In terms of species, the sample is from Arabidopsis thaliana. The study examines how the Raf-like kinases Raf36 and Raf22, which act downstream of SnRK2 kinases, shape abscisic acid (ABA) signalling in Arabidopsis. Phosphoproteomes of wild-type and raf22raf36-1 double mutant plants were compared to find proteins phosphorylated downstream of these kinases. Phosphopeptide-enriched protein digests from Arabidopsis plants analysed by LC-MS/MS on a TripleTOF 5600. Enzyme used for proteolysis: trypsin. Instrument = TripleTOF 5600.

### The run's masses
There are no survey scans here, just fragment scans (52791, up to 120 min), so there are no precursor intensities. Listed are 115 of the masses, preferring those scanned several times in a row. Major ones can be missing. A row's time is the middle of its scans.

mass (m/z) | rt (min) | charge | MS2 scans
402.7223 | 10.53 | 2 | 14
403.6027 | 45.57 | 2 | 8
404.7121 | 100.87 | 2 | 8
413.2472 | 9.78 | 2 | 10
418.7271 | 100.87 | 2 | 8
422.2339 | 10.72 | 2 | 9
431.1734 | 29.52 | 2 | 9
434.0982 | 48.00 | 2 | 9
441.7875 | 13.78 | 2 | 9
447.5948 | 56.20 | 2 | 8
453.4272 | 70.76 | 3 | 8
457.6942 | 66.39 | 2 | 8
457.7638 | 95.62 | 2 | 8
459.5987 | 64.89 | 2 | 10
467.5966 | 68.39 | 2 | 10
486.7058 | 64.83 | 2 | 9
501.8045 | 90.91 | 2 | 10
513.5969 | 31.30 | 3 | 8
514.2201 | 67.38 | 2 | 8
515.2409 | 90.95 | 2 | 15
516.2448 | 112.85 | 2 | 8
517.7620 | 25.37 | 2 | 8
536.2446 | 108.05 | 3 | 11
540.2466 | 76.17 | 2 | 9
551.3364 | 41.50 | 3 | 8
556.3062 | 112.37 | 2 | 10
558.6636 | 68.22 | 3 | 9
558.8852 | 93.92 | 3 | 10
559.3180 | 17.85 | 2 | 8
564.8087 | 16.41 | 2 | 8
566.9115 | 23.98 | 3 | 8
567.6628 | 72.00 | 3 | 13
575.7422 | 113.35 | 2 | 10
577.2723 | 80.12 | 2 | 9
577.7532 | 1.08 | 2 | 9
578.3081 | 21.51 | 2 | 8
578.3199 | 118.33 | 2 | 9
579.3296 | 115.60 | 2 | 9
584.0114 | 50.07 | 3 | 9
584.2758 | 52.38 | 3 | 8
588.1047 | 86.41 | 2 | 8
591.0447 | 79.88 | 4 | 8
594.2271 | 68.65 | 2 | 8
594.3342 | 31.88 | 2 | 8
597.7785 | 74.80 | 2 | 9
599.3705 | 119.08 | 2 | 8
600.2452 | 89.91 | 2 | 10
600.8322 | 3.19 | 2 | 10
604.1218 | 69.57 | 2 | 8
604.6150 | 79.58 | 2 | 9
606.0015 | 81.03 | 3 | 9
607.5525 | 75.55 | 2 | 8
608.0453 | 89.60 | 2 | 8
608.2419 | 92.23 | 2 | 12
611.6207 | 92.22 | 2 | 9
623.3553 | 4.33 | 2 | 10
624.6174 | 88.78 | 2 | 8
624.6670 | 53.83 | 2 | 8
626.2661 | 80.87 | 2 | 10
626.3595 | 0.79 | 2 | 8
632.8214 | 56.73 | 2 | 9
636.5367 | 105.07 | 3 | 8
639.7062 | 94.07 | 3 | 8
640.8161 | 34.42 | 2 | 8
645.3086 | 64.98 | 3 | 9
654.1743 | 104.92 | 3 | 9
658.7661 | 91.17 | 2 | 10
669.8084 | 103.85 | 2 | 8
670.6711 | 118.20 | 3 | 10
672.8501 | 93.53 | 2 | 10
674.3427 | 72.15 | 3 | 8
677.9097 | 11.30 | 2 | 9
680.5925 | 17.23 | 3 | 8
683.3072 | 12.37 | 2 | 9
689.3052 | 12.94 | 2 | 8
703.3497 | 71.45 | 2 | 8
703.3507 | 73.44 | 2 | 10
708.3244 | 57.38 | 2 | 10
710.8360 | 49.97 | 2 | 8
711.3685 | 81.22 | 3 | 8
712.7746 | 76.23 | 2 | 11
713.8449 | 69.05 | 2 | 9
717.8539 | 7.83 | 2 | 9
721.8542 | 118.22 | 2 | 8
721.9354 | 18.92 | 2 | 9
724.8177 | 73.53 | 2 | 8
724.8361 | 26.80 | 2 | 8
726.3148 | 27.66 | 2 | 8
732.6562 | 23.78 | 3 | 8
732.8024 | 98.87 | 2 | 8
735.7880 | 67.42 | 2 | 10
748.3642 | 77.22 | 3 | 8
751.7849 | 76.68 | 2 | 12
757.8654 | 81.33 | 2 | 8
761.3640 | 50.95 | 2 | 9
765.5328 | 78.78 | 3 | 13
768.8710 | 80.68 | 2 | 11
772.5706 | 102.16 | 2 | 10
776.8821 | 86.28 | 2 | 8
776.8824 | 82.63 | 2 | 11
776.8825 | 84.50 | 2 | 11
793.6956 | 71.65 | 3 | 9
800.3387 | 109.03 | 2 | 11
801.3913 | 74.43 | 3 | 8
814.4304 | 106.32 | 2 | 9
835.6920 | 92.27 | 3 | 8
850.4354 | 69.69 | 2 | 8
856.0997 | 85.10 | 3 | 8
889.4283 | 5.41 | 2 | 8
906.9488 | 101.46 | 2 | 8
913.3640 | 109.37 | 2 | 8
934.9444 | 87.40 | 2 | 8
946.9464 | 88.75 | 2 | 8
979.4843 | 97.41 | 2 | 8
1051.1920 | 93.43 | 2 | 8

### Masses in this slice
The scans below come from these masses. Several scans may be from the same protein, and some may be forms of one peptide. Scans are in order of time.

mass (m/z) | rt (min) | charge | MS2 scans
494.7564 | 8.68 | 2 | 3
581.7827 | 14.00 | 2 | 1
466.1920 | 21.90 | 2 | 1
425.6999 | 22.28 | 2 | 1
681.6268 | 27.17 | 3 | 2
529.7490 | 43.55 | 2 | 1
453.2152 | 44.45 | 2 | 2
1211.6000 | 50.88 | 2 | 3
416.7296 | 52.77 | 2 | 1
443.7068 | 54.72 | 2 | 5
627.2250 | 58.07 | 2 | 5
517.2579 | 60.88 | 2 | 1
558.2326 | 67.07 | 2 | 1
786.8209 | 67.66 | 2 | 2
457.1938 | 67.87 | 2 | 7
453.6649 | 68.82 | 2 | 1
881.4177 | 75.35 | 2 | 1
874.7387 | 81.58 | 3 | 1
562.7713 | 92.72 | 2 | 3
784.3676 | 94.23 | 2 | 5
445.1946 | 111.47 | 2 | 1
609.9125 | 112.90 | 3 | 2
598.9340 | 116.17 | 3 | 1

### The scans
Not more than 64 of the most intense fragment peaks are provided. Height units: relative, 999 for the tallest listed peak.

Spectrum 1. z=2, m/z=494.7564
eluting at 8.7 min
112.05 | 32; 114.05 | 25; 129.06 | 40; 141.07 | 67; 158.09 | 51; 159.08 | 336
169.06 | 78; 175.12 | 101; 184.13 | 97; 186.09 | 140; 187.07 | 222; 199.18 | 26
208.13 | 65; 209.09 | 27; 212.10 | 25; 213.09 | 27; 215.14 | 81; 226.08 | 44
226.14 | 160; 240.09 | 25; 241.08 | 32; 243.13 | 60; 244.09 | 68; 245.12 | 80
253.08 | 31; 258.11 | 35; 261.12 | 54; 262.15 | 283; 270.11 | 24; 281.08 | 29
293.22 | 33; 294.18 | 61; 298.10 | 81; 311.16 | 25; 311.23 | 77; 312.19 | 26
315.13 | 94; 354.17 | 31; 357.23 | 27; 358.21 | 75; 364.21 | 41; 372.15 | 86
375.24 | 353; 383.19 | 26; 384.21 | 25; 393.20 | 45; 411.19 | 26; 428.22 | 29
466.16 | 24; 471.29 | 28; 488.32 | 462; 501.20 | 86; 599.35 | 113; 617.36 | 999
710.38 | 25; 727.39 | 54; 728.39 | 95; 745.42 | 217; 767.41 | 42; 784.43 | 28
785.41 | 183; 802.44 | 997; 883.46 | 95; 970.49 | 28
Matches:
1) DAGQELLSR (prob. 99%)
Source protein: Porphobilinogen deaminase, chloroplastic (HEMC, Q43316)
Peak assignments:
- y1, 175.12
- y2, 262.15
- y3, 375.24
- y4, 488.32
- y5, 617.36
- y6, 745.42
- y7, 802.44
- b2, 187.07
- b3, 244.09
- b4, 372.15
- b5, 501.20
- y1-NH3, 158.09
- y2-NH3, 245.12
- y3-NH3, 358.21
- y4-NH3, 471.29
- y5-H2O, 599.35
- y6-NH3, 728.39
- y6-H2O++, 364.21
- y7-H2O, 784.43
- y7-NH3, 785.41
- b2-H2O, 169.06
- b3-H2O, 226.08
- a2, 159.08
- internal-AG, 129.06
- internal-GQ, 186.09
- internal-EL-CO, 215.14
- internal-EL, 243.13
- internal-QE, 258.11
- internal-GQE, 315.13

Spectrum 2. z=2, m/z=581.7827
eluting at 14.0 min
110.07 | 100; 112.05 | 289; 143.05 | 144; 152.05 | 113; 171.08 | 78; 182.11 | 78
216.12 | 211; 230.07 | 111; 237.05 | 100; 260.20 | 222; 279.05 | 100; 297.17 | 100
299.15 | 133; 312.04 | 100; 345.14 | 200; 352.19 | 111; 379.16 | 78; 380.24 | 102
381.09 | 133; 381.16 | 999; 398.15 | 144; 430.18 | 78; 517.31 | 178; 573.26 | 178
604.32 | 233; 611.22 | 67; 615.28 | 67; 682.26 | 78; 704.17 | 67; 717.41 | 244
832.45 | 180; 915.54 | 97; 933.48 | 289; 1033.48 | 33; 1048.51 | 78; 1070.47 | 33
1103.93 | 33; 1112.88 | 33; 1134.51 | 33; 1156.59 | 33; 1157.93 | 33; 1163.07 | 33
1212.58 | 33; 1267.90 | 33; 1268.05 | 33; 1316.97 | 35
Matches:
1) NDTDLSAADLK (prob. 99%)
Source protein: Pyruvate, phosphate dikinase 1, chloroplastic (PPDK, O23404)
Peak assignments:
- y2, 260.20
- y5, 517.31
- y6, 604.32
- y7, 717.41
- y8, 832.45
- y9, 933.48
- y10, 1048.51
- precursor-NH3++, 573.26

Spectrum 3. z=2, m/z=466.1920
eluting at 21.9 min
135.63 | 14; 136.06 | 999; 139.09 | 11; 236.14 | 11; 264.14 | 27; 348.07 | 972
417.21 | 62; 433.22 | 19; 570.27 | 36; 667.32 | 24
Matches:
1) S[+79.9663]PPHNGSR (prob. 90%)
Source protein: Serine/arginine-rich SC35-like splicing factor SCL30A (SCL30A, Q9LHP2)
Peak assignments:
- y4, 433.22
- y5, 570.27
- y6, 667.32
- b3-H3PO4, 264.14
- precursor-H3PO4++, 417.21

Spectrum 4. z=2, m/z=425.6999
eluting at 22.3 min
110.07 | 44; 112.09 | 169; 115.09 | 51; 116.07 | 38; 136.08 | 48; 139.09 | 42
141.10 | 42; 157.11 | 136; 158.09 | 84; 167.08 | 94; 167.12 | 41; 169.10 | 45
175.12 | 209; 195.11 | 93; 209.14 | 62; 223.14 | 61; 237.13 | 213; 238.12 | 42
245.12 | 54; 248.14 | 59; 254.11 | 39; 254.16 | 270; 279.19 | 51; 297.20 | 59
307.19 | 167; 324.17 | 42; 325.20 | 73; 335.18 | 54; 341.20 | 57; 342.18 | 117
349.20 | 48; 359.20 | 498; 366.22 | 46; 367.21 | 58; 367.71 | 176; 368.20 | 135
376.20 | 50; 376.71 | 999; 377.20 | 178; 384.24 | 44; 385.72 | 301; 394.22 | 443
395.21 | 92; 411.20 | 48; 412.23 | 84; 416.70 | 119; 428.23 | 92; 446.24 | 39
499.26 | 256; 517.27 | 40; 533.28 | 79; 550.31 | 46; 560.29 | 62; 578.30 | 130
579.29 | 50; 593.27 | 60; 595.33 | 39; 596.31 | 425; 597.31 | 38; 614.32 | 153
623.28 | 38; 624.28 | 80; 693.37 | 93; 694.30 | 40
Matches:
1) RPAS[+79.9663]PSR (prob. 99%)
Source protein: Serine/arginine-rich splicing factor SR45 (SR45, Q9SEE9) (or a close relative)
Peak assignments:
- y1, 175.12
- y3, 359.20
- y6, 694.30
- b2, 254.16
- b3, 325.20
- y1-NH3, 158.09
- y2-NH3, 245.12
- y3-H2O, 341.20
- y3-NH3, 342.18
- y4-H3PO4, 428.23
- y5-H3PO4, 499.26
- y6-H3PO4, 596.31
- b2-NH3, 237.13
- b3-H2O, 307.19
- b4-H3PO4, 394.22
- a3, 297.20
- precursor-H3PO4++, 376.71
- precursor-H2O++, 416.70
- internal-PA-CO, 141.10
- internal-PA, 169.10
- immonium R-NH3, 112.09

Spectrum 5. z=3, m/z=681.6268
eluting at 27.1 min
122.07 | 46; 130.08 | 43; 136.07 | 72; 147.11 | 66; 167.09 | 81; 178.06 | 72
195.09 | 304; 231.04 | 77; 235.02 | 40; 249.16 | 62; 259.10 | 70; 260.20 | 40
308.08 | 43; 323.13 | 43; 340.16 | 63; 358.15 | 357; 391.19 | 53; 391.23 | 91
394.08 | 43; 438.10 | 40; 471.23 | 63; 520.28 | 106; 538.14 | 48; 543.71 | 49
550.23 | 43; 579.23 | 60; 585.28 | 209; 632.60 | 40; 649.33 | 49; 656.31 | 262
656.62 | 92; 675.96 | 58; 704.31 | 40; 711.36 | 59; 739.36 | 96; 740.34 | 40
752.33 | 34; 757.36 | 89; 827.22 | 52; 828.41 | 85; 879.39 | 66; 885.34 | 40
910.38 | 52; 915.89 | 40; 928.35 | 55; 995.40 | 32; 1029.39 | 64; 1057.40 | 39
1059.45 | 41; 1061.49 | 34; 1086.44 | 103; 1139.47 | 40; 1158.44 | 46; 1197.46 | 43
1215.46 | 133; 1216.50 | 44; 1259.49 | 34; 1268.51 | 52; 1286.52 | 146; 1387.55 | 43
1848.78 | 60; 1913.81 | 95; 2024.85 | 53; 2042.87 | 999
Matches:
1) GHYLNATAGTC[+305.0682]EEMIK (prob. 45%)
2) GHYLNATAGTC[+305.0682]EEMLK (prob. 45%)
Source protein: Ribulose bisphosphate carboxylase large chain (rbcL, O03042) (or a close relative)
Peak assignments for the first candidate:
- y2, 260.20
- y3, 391.23
- y4, 520.28
- y5, 649.33
- y6, 1057.40
- y7, 1158.44
- y8, 1215.46
- y9, 1286.52
- y10, 1387.55
- y14, 1848.78
- b2, 195.09
- b3, 358.15
- b4, 471.23
- b5, 585.28
- b6, 656.31
- b7, 757.36
- b8, 828.41
- y1-NH3, 130.08
- y8-H2O, 1197.46
- y9-H2O, 1268.51
- y14-H2O++, 915.89
- b7-H2O, 739.36
- b7-NH3, 740.34
- a2, 167.09
- precursor-NH3+++, 675.96
- precursor, 2042.87
- immonium Y, 136.07

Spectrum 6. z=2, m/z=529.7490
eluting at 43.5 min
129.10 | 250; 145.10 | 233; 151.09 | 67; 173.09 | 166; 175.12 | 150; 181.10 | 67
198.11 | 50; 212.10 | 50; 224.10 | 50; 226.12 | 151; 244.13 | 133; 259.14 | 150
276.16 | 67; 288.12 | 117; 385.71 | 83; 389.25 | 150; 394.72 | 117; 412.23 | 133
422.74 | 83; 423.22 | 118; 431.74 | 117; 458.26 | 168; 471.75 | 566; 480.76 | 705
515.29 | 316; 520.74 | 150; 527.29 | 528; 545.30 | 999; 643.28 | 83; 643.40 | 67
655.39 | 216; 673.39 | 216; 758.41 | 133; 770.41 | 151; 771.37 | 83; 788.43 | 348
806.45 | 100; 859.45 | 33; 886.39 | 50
Matches:
1) TADKSS[+79.9663]LTR (prob. 80%)
2) TADKS[+79.9663]SLTR (prob. 15%)
Source protein: Translation initiation factor eIF2B subunit beta (T1B9.3, Q9SFW0)
Peak assignments for the first candidate:
- y1, 175.12
- y2, 276.16
- y3, 389.25
- y5, 643.28
- y6, 771.37
- y7, 886.39
- b2, 173.09
- b3, 288.12
- y2-NH3, 259.14
- y4-H3PO4, 458.26
- y5-H3PO4, 545.30
- y6-H3PO4, 673.39
- y7-H3PO4, 788.43
- y7-H3PO4++, 394.72
- y8-H3PO4, 859.45
- precursor-H3PO4++, 480.76
- precursor-H2O++, 520.74
- internal-DK, 244.13

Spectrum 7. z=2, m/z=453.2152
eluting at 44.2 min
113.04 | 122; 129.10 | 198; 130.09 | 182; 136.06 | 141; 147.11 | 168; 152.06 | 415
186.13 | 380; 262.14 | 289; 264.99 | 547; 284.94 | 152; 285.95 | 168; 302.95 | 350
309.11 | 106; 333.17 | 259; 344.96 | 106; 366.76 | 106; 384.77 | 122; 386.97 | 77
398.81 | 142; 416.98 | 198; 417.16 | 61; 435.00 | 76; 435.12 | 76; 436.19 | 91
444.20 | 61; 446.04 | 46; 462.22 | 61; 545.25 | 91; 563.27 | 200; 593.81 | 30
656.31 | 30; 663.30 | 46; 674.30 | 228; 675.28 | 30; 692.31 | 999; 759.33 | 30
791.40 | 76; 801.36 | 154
Matches:
1) NVETEADK (prob. 99%)
Source protein: ATP synthase subunit b, chloroplastic (atpF, P56759)
Peak assignments:
- y1, 147.11
- y2, 262.14
- y3, 333.17
- y4, 462.22
- y5, 563.27
- y6, 692.31
- b4, 444.20
- b7, 759.33
- y1-H2O, 129.10
- y1-NH3, 130.09
- y5-H2O, 545.25
- y6-H2O, 674.30
- y6-NH3, 675.28
- a2, 186.13

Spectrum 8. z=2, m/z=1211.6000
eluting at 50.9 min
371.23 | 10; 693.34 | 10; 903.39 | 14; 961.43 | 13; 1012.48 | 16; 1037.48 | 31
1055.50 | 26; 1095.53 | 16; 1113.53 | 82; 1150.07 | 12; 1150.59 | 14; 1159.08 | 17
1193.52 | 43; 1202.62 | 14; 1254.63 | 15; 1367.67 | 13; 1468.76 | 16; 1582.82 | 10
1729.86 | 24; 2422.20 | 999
Matches:
1) ELGVPIVMHDYLTGGFTANTSLS (prob. 90%)
Source protein: Ribulose bisphosphate carboxylase large chain (rbcL, O03042)
Peak assignments:
- y7, 693.34
- y11, 1055.50
- y19++, 1012.48
- b11, 1254.63
- b13, 1468.76
- b15, 1582.82
- b16, 1729.86
- b22++, 1159.08
- y11-H2O, 1037.48
- y12-H2O, 1150.59
- b22-H2O++, 1150.07
- precursor-H2O++, 1202.62
- precursor, 2422.20

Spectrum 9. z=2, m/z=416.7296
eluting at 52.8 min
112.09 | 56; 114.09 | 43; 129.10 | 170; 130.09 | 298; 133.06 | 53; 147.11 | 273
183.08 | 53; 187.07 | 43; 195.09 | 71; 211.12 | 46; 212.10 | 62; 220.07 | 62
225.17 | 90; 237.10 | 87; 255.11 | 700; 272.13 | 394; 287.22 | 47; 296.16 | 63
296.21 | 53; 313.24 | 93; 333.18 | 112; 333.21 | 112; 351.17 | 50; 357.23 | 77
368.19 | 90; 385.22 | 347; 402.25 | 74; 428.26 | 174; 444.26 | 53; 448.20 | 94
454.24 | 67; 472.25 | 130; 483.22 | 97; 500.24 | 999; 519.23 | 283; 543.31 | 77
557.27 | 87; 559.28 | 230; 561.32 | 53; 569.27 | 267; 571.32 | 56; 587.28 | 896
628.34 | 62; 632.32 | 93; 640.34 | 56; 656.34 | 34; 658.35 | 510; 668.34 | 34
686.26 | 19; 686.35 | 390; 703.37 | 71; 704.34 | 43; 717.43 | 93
Matches:
1) DRIDSVK (prob. 99%)
Source protein: ATP synthase gamma chain 1, chloroplastic (ATPC1, Q01908)
Peak assignments:
- y1, 147.11
- y3, 333.21
- y5, 561.32
- y6, 717.43
- b2, 272.13
- b3, 385.22
- b4, 500.24
- b5, 587.28
- b6, 686.35
- y1-H2O, 129.10
- y1-NH3, 130.09
- y5-H2O, 543.31
- b2-NH3, 255.11
- b3-NH3, 368.19
- b4-NH3, 483.22
- b5-H2O, 569.27
- b6-H2O, 668.34
- a3, 357.23
- a4, 472.25
- a5, 559.28
- a6, 658.35
- immonium R-NH3, 112.09

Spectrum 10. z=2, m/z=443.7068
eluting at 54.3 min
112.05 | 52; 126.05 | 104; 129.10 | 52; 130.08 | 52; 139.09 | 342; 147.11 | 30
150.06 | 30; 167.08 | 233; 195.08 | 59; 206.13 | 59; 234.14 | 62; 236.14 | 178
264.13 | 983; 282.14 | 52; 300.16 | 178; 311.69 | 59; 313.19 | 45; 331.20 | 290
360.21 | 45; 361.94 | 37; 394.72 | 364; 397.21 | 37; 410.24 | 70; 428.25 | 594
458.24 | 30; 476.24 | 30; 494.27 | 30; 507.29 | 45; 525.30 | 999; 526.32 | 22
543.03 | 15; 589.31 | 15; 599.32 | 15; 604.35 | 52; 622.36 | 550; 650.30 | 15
Matches:
1) S[+79.9663]PPPPPSK (prob. 99%)
Source protein: Serine/arginine-rich splicing factor SR45 (SR45, Q9SEE9)
Peak assignments:
- y2, 234.14
- y3, 331.20
- y4, 428.25
- y5, 525.30
- y6, 622.36
- y6++, 311.69
- y7++, 360.21
- y1-H2O, 129.10
- y1-NH3, 130.08
- y3-H2O, 313.19
- y4-H2O, 410.24
- y5-H2O, 507.29
- y6-H2O, 604.35
- b2-H3PO4, 167.08
- b3-H3PO4, 264.13
- b5-H3PO4, 458.24
- precursor-H3PO4++, 394.72
- internal-PPS, 282.14

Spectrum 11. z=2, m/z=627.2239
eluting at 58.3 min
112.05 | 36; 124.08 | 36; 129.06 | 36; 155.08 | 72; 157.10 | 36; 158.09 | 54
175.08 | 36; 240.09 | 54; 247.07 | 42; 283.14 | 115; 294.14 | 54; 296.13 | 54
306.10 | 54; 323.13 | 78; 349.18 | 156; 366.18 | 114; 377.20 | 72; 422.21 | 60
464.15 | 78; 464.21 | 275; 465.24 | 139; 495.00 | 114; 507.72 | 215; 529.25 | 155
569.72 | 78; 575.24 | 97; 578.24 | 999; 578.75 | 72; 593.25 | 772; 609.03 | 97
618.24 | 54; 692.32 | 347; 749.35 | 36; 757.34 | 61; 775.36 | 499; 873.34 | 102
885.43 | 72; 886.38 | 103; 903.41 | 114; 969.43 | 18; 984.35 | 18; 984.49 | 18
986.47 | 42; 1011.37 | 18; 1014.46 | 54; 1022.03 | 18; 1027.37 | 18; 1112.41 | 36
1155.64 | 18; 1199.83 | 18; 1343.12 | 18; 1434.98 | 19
Matches:
1) AT[+79.9663]QT[+79.9663]VEDSSR (prob. 99%)
Source protein: Photosystem II reaction center protein H (psbH, P56780)
Peak assignments:
- y3, 349.18
- y4, 464.21
- y5, 593.25
- y6, 692.32
- y7, 873.34
- y1-NH3, 158.09
- y5-H2O, 575.24
- y7-H3PO4, 775.36
- y8-H3PO4, 903.41
- b2-H3PO4, 155.08
- b3-H3PO4, 283.14
- b4-H3PO4, 464.15
- precursor-H3PO4++, 578.24

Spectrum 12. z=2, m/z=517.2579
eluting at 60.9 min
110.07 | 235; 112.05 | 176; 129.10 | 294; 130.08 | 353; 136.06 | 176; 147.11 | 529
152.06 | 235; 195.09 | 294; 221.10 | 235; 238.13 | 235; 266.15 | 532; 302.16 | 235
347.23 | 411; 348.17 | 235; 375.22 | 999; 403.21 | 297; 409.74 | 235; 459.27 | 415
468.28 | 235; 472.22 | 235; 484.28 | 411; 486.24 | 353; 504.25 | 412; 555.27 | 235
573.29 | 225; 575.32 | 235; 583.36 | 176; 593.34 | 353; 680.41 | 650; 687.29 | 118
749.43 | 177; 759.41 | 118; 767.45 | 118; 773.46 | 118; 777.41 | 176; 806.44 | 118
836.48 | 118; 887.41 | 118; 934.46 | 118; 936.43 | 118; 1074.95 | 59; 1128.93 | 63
Matches:
1) VSS[+79.9663]PVHTVK (prob. 90%)
2) VS[+79.9663]SPVHTVK (prob. 10%)
Source protein: a variant or close relative of Uncharacterized protein (C24_LOCUS15019, A0A5S9XIU0)
Peak assignments for the first candidate:
- y1, 147.11
- y3, 347.23
- y4, 484.28
- y5, 583.36
- y6, 680.41
- b6, 687.29
- b8, 887.41
- y7-H3PO4, 749.43
- y7-H3PO4++, 375.22
- y8-H3PO4, 836.48
- precursor-H3PO4++, 468.28
- immonium H, 110.07

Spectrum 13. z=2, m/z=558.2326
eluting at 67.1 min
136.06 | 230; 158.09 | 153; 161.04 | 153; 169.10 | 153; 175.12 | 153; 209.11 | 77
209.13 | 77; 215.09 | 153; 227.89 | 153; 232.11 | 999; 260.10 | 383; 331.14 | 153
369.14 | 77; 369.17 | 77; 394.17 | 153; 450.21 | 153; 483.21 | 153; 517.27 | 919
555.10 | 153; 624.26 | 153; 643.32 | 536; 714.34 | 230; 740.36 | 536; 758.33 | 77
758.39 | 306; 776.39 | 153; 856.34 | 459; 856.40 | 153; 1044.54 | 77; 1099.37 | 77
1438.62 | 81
Matches:
1) C[+57.0215]VATS[+79.9663]PGSTR (prob. 75%)
2) C[+57.0215]VAT[+79.9663]SPGSTR (prob. 10%)
Source protein: Uncharacterized protein (C24_LOCUS15019, A0A5S9XIU0)
Peak assignments for the first candidate:
- y5, 517.27
- y8, 856.34
- b2, 260.10
- b3, 331.14
- y8-H3PO4, 758.39
- a2, 232.11

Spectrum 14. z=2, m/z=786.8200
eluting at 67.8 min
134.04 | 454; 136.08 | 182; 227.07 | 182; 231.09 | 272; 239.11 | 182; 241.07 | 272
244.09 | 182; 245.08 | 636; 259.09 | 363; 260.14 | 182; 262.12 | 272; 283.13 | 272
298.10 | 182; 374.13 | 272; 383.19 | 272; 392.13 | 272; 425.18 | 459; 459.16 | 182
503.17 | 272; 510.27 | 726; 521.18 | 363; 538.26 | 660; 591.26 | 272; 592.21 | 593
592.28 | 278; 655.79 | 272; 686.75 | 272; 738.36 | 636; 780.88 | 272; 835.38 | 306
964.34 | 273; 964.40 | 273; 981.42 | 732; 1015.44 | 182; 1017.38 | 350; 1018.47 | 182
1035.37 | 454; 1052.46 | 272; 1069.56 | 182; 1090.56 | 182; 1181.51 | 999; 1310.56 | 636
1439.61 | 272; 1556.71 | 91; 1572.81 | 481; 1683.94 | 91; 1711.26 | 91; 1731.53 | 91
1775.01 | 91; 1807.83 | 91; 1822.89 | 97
Matches:
1) YFNIAENEAEEED (prob. 99%)
Source protein: Large ribosomal subunit protein eL22y (RPL22C, Q9FE58)
Peak assignments:
- y1, 134.04
- y3, 392.13
- y4, 521.18
- y5, 592.21
- y8, 964.34
- y9, 1035.37
- b3, 425.18
- b4, 538.26
- b6, 738.36
- b8, 981.42
- b9, 1052.46
- b10, 1181.51
- b11, 1310.56
- b12, 1439.61
- y2-H2O, 245.08
- y4-H2O, 503.17
- y9-H2O, 1017.38
- b5-NH3, 592.28
- b7-NH3, 835.38
- b8-NH3, 964.40
- a4, 510.27
- internal-EN, 244.09
- internal-EE, 259.09
- immonium Y, 136.08

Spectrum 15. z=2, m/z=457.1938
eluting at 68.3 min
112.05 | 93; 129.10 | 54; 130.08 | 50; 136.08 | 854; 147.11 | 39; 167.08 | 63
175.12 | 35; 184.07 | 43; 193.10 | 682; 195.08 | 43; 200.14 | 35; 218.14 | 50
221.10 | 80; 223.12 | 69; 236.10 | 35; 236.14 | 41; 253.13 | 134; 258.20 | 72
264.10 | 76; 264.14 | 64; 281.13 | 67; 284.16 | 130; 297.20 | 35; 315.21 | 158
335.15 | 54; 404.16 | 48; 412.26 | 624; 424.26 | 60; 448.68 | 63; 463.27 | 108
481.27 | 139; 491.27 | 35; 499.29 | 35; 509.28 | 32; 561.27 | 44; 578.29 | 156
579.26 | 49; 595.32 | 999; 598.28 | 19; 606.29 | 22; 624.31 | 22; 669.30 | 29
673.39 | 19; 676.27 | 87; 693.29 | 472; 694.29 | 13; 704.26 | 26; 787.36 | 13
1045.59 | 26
Matches:
1) GYNS[+79.9663]PPAK (prob. 99%)
Source protein: Serine/arginine-rich SC35-like splicing factor SCL30A (SCL30A, Q9LHP2)
Peak assignments:
- y1, 147.11
- y3, 315.21
- y4, 412.26
- y5, 579.26
- y6, 693.29
- b2, 221.10
- y1-H2O, 129.10
- y1-NH3, 130.08
- y2-H2O, 200.14
- y5-H3PO4, 481.27
- y5-H2O++, 281.13
- y6-H3PO4, 595.32
- y6-NH3, 676.27
- b4-H3PO4, 404.16
- b7-H3PO4, 669.30
- a2, 193.10
- precursor-NH3++, 448.68
- immonium Y, 136.08

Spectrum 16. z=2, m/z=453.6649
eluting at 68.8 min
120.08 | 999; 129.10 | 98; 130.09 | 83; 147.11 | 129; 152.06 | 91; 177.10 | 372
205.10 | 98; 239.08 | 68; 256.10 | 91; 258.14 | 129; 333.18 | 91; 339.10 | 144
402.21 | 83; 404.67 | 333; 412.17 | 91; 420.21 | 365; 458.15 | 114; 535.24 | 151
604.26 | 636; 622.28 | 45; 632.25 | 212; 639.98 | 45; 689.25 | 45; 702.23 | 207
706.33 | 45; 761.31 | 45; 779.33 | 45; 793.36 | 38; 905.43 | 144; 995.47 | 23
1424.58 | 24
Matches:
1) GFS[+79.9663]DSGEK (prob. 98%)
Source protein: Protein MODIFIER OF SNC1 11 (MOS11, Q9LZ08)
Peak assignments:
- y1, 147.11
- y4, 420.21
- y5, 535.24
- y6, 702.23
- y1-NH3, 130.09
- y2-H2O, 258.14
- y4-H2O, 402.21
- y6-H3PO4, 604.26
- a2, 177.10
- precursor-H3PO4++, 404.67
- immonium F, 120.08

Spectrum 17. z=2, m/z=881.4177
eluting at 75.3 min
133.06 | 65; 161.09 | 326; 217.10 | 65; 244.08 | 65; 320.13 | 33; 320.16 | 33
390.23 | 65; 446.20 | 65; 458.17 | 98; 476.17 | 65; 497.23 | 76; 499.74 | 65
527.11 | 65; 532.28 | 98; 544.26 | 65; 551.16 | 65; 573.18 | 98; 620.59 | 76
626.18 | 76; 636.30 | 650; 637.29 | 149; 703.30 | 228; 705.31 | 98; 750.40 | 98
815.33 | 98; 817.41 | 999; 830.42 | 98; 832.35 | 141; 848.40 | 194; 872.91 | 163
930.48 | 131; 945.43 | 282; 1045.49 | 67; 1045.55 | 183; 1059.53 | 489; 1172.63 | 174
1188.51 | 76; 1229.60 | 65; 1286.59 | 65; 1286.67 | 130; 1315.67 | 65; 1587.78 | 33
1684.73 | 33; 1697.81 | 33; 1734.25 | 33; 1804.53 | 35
Matches:
1) DC[+57.0215]SLNIEIPTSPSSNK (prob. 90%)
Source protein: Survival protein SurE-like phosphatase/nucleotidase domain-containing protein (At1g72880, A0A178WAH4)
Peak assignments:
- y5, 532.28
- y8, 817.41
- y9, 930.48
- y10, 1059.53
- y11, 1172.63
- y12, 1286.67
- b6, 703.30
- b7, 832.35
- b8, 945.43
- b4-H2O, 458.17
- b7-NH3, 815.33
- precursor-NH3++, 872.91

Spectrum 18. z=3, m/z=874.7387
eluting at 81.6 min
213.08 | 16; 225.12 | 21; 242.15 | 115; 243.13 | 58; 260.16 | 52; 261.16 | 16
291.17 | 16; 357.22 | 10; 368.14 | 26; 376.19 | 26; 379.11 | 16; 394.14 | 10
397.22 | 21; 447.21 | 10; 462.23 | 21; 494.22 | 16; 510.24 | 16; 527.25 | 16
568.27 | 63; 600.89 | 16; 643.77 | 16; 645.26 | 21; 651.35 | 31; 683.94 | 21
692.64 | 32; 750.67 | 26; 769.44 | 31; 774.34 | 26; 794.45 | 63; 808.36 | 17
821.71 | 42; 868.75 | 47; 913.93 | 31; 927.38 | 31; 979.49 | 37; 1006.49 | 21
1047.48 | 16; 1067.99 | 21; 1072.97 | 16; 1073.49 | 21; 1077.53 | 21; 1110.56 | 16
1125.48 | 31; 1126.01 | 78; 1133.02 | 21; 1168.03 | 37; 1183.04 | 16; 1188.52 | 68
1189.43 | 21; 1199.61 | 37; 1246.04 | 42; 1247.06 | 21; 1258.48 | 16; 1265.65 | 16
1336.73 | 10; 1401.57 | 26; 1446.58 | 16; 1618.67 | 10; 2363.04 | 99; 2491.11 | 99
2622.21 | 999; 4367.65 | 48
Matches:
1) LSSPNS[+79.9663]PGSNHQAGSSQHPDLALQL (prob. 70%)
2) LSS[+79.9663]PNSPGSNHQAGSSQHPDLALQL (prob. 10%)
3) LSSPNSPGS[+79.9663]NHQAGSSQHPDLALQL (prob. 5%)
Source protein: At1g76380 (At1g76380, A4FVS4)
Peak assignments for the first candidate:
- y2, 260.16
- y7, 769.44
- y12, 1265.65
- y22++, 1168.03
- b12++, 643.77
- b18++, 927.38
- b22++, 1125.48
- b23, 2363.04
- b24, 2491.11
- b24++, 1246.04
- y2-H2O, 242.15
- y2-NH3, 243.13
- b6-H3PO4, 568.27
- b12-H3PO4, 1188.52
- b23-H3PO4++, 1133.02
- precursor-H2O+++, 868.75
- precursor, 2622.21

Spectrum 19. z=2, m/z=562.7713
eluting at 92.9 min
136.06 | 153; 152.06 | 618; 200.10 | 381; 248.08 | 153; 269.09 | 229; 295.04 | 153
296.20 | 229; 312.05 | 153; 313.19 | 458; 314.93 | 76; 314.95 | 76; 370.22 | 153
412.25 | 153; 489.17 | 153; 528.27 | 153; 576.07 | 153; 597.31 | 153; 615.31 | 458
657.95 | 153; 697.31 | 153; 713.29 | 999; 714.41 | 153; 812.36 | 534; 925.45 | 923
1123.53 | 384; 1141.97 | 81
Matches:
1) AQLVSTGGS[+79.9663]PK (prob. 75%)
2) AQLVST[+79.9663]GGSPK (prob. 15%)
Source protein: Chromatin modification-related protein EAF1 A (EAF1A, F4J7T3) (or a close relative)
Peak assignments for the first candidate:
- y7, 713.29
- y8, 812.36
- y9, 925.45
- b3, 313.19
- y4-H3PO4, 370.22
- y6-H3PO4, 528.27
- y7-H3PO4, 615.31

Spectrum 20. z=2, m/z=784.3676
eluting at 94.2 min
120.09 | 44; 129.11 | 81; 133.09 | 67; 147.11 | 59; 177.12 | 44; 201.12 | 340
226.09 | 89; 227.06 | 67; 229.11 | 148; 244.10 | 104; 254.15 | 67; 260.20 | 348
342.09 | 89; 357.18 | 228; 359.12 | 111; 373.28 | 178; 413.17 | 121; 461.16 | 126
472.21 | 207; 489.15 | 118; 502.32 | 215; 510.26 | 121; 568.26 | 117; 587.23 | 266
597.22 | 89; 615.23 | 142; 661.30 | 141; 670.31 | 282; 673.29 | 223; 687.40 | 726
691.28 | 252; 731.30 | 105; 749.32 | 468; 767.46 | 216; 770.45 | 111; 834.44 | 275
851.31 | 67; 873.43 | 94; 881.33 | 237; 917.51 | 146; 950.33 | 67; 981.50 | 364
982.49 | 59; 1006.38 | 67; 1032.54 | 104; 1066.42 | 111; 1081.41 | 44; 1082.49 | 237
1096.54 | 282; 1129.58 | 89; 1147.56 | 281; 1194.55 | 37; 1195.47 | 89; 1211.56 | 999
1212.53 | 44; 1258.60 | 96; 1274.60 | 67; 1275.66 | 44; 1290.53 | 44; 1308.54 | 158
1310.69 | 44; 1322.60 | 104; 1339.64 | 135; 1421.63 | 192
Matches:
1) DLQDDFM[+15.9949]GGAEIIK (prob. 99%)
Source protein: Elongation factor 2 (LOS1, Q9ASR1)
Peak assignments:
- y1, 147.11
- y2, 260.20
- y3, 373.28
- y4, 502.32
- y7, 687.40
- y8, 834.44
- y9, 981.50
- y10, 1096.54
- y11, 1211.56
- y12, 1339.64
- y12++, 670.31
- b2, 229.11
- b3, 357.18
- b4, 472.21
- b5, 587.23
- b7, 881.33
- b10, 1066.42
- b11, 1195.47
- b12, 1308.54
- b13, 1421.63
- y8-CH4SO, 770.45
- y9-CH4SO, 917.51
- y11-CH4SO, 1147.56
- y11-NH3, 1194.55
- y12-NH3, 1322.60
- y12-H2O++, 661.30
- b12-H2O, 1290.53
- a2, 201.12
- internal-QDD, 359.12

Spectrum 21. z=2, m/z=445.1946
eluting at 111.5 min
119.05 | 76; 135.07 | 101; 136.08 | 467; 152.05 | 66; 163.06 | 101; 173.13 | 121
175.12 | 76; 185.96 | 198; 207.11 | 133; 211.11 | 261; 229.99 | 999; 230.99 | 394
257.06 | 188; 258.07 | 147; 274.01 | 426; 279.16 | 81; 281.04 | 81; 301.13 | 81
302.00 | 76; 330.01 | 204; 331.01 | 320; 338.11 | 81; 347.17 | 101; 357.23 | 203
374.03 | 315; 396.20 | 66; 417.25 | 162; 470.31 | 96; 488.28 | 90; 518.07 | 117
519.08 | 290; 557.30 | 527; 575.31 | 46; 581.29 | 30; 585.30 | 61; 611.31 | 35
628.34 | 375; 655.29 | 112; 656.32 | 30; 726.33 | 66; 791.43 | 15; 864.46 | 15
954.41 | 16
Matches:
1) YAS[+79.9663]AIER (prob. 99%)
Source protein: Protein HLB1 (HLB1, Q9FHY8)
Peak assignments:
- y1, 175.12
- y3, 417.25
- y4, 488.28
- y5, 655.29
- y6, 726.33
- y5-H3PO4, 557.30
- y5-H3PO4++, 279.16
- y6-H3PO4, 628.34
- immonium Y, 136.08

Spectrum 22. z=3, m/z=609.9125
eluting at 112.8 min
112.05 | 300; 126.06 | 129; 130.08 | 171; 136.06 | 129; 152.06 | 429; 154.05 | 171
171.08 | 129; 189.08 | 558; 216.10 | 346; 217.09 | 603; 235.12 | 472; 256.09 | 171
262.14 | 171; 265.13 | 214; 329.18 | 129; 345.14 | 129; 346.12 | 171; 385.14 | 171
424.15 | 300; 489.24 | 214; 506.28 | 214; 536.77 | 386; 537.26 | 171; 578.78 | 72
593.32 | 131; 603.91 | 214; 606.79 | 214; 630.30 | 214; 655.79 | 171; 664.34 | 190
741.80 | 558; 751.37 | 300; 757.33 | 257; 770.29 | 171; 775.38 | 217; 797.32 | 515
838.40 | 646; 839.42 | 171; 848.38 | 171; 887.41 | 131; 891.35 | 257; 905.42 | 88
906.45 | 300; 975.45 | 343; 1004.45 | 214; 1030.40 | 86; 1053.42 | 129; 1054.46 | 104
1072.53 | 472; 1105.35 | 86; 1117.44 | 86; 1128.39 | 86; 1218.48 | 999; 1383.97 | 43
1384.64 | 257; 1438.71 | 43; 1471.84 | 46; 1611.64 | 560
Matches:
1) SEEGDGT[+79.9663]PHSSASPFSR (prob. 99%)
Source protein: Protein HLB1 (HLB1, Q9FHY8)
Peak assignments:
- y6, 664.34
- y7, 751.37
- y8, 838.40
- y9, 975.45
- y10, 1072.53
- y10++, 536.77
- y12++, 655.79
- y14++, 741.80
- y15, 1611.64
- b2, 217.09
- b3, 346.12
- y4-NH3, 489.24
- y12-H3PO4++, 606.79
- y14-H3PO4, 1384.64
- y15-H3PO4++, 757.33
- y15-H2O++, 797.32
- b4-H2O, 385.14
- a2, 189.08
- precursor-H2O+++, 603.91
- internal-PH, 235.12

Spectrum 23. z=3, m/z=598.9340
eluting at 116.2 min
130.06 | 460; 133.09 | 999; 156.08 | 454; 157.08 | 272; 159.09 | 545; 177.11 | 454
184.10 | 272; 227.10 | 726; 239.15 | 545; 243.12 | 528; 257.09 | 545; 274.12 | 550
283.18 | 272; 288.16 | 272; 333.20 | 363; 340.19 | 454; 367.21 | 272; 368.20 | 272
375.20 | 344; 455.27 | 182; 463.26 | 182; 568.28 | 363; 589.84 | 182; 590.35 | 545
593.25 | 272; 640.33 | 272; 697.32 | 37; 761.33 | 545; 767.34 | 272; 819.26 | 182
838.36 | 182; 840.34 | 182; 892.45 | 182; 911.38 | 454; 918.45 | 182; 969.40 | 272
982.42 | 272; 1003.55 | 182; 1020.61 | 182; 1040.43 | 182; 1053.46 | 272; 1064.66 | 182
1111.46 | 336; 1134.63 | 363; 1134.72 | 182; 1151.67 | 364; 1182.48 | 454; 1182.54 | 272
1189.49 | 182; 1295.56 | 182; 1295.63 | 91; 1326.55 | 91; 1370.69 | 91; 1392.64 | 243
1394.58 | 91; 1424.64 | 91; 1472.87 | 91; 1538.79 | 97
Matches:
1) WSPELAAAC[+305.0682]EVWK (prob. 85%)
Source protein: Ribulose bisphosphate carboxylase large chain (rbcL, O03042)
Peak assignments:
- y2, 333.20
- y6, 1040.43
- y7, 1111.46
- y8, 1182.48
- y9, 1295.56
- y10, 1424.64
- y11++, 761.33
- b2, 274.12
- precursor-NH3+++, 593.25
- internal-PEL, 340.19
- immonium W, 159.09

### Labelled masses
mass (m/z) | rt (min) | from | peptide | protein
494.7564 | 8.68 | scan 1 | DAGQELLSR | HEMC
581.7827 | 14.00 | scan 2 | NDTDLSAADLK | PPDK
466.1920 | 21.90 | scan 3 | S[+79.9663]PPHNGSR | SCL30A
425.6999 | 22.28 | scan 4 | RPAS[+79.9663]PSR | SR45 (or a close relative)
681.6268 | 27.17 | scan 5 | GHYLNATAGTC[+305.0682]EEMIK (I or L uncertain) | rbcL (or a close relative)
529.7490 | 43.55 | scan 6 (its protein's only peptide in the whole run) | TADKSS[+79.9663]LTR (site uncertain) | T1B9.3 (rests on one peptide)
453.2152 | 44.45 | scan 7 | NVETEADK | atpF
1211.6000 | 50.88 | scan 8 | ELGVPIVMHDYLTGGFTANTSLS | rbcL
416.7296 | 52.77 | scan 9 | DRIDSVK | ATPC1
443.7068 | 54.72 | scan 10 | S[+79.9663]PPPPPSK | SR45
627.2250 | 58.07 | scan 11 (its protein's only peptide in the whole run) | AT[+79.9663]QT[+79.9663]VEDSSR | psbH (rests on one peptide)
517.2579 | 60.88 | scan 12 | VSS[+79.9663]PVHTVK (site uncertain) | a variant or close relative of Uncharacterized protein (A0A5S9XIU0)
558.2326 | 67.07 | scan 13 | C[+57.0215]VATS[+79.9663]PGSTR (site uncertain) | Uncharacterized protein (A0A5S9XIU0)
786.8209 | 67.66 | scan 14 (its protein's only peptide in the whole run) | YFNIAENEAEEED | RPL22C (rests on one peptide)
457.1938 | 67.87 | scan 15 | GYNS[+79.9663]PPAK | SCL30A
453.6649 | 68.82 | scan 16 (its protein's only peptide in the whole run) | GFS[+79.9663]DSGEK | MOS11 (rests on one peptide)
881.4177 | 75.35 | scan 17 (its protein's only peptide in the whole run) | DC[+57.0215]SLNIEIPTSPSSNK | Survival protein SurE-like phosphatase/nucleotidase domain-containing protein (A0A178WAH4) (rests on one peptide)
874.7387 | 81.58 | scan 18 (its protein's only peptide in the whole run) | LSSPNS[+79.9663]PGSNHQAGSSQHPDLALQL (site uncertain) | At1g76380 (A4FVS4) (rests on one peptide)
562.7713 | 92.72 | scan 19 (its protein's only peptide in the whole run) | AQLVSTGGS[+79.9663]PK (site uncertain) | EAF1A (or a close relative) (rests on one peptide)
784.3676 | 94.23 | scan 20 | DLQDDFM[+15.9949]GGAEIIK | LOS1
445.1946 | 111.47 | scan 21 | YAS[+79.9663]AIER | HLB1
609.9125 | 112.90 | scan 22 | SEEGDGT[+79.9663]PHSSASPFSR | HLB1
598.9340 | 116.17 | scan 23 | WSPELAAAC[+305.0682]EVWK | rbcL

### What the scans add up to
- Scans 3 and 15: 2 peptides of Serine/arginine-rich SC35-like splicing factor SCL30A (SCL30A, Q9LHP2). These scans cover residues 163-170 and 193-200 of its 262 residues.
- Scans 4 and 10: 2 peptides of Serine/arginine-rich splicing factor SR45 (SR45, Q9SEE9). These scans cover residues 77-84 and 269-275 of its 414 residues. 1 of the peptides could also come from a close relative.
- Scans 5, 8 and 23: 3 peptides of Ribulose bisphosphate carboxylase large chain (rbcL, O03042). These scans cover residues 237-252, 259-281 and 451-463 of its 479 residues. 1 of the peptides could also come from a close relative.
- Scans 12 and 13: 2 peptides of Uncharacterized protein (C24_LOCUS15019, A0A5S9XIU0) or of its close relatives.
- Scans 21 and 22: 2 peptides of Protein HLB1 (HLB1, Q9FHY8). These scans cover residues 156-172 and 212-218 of its 565 residues.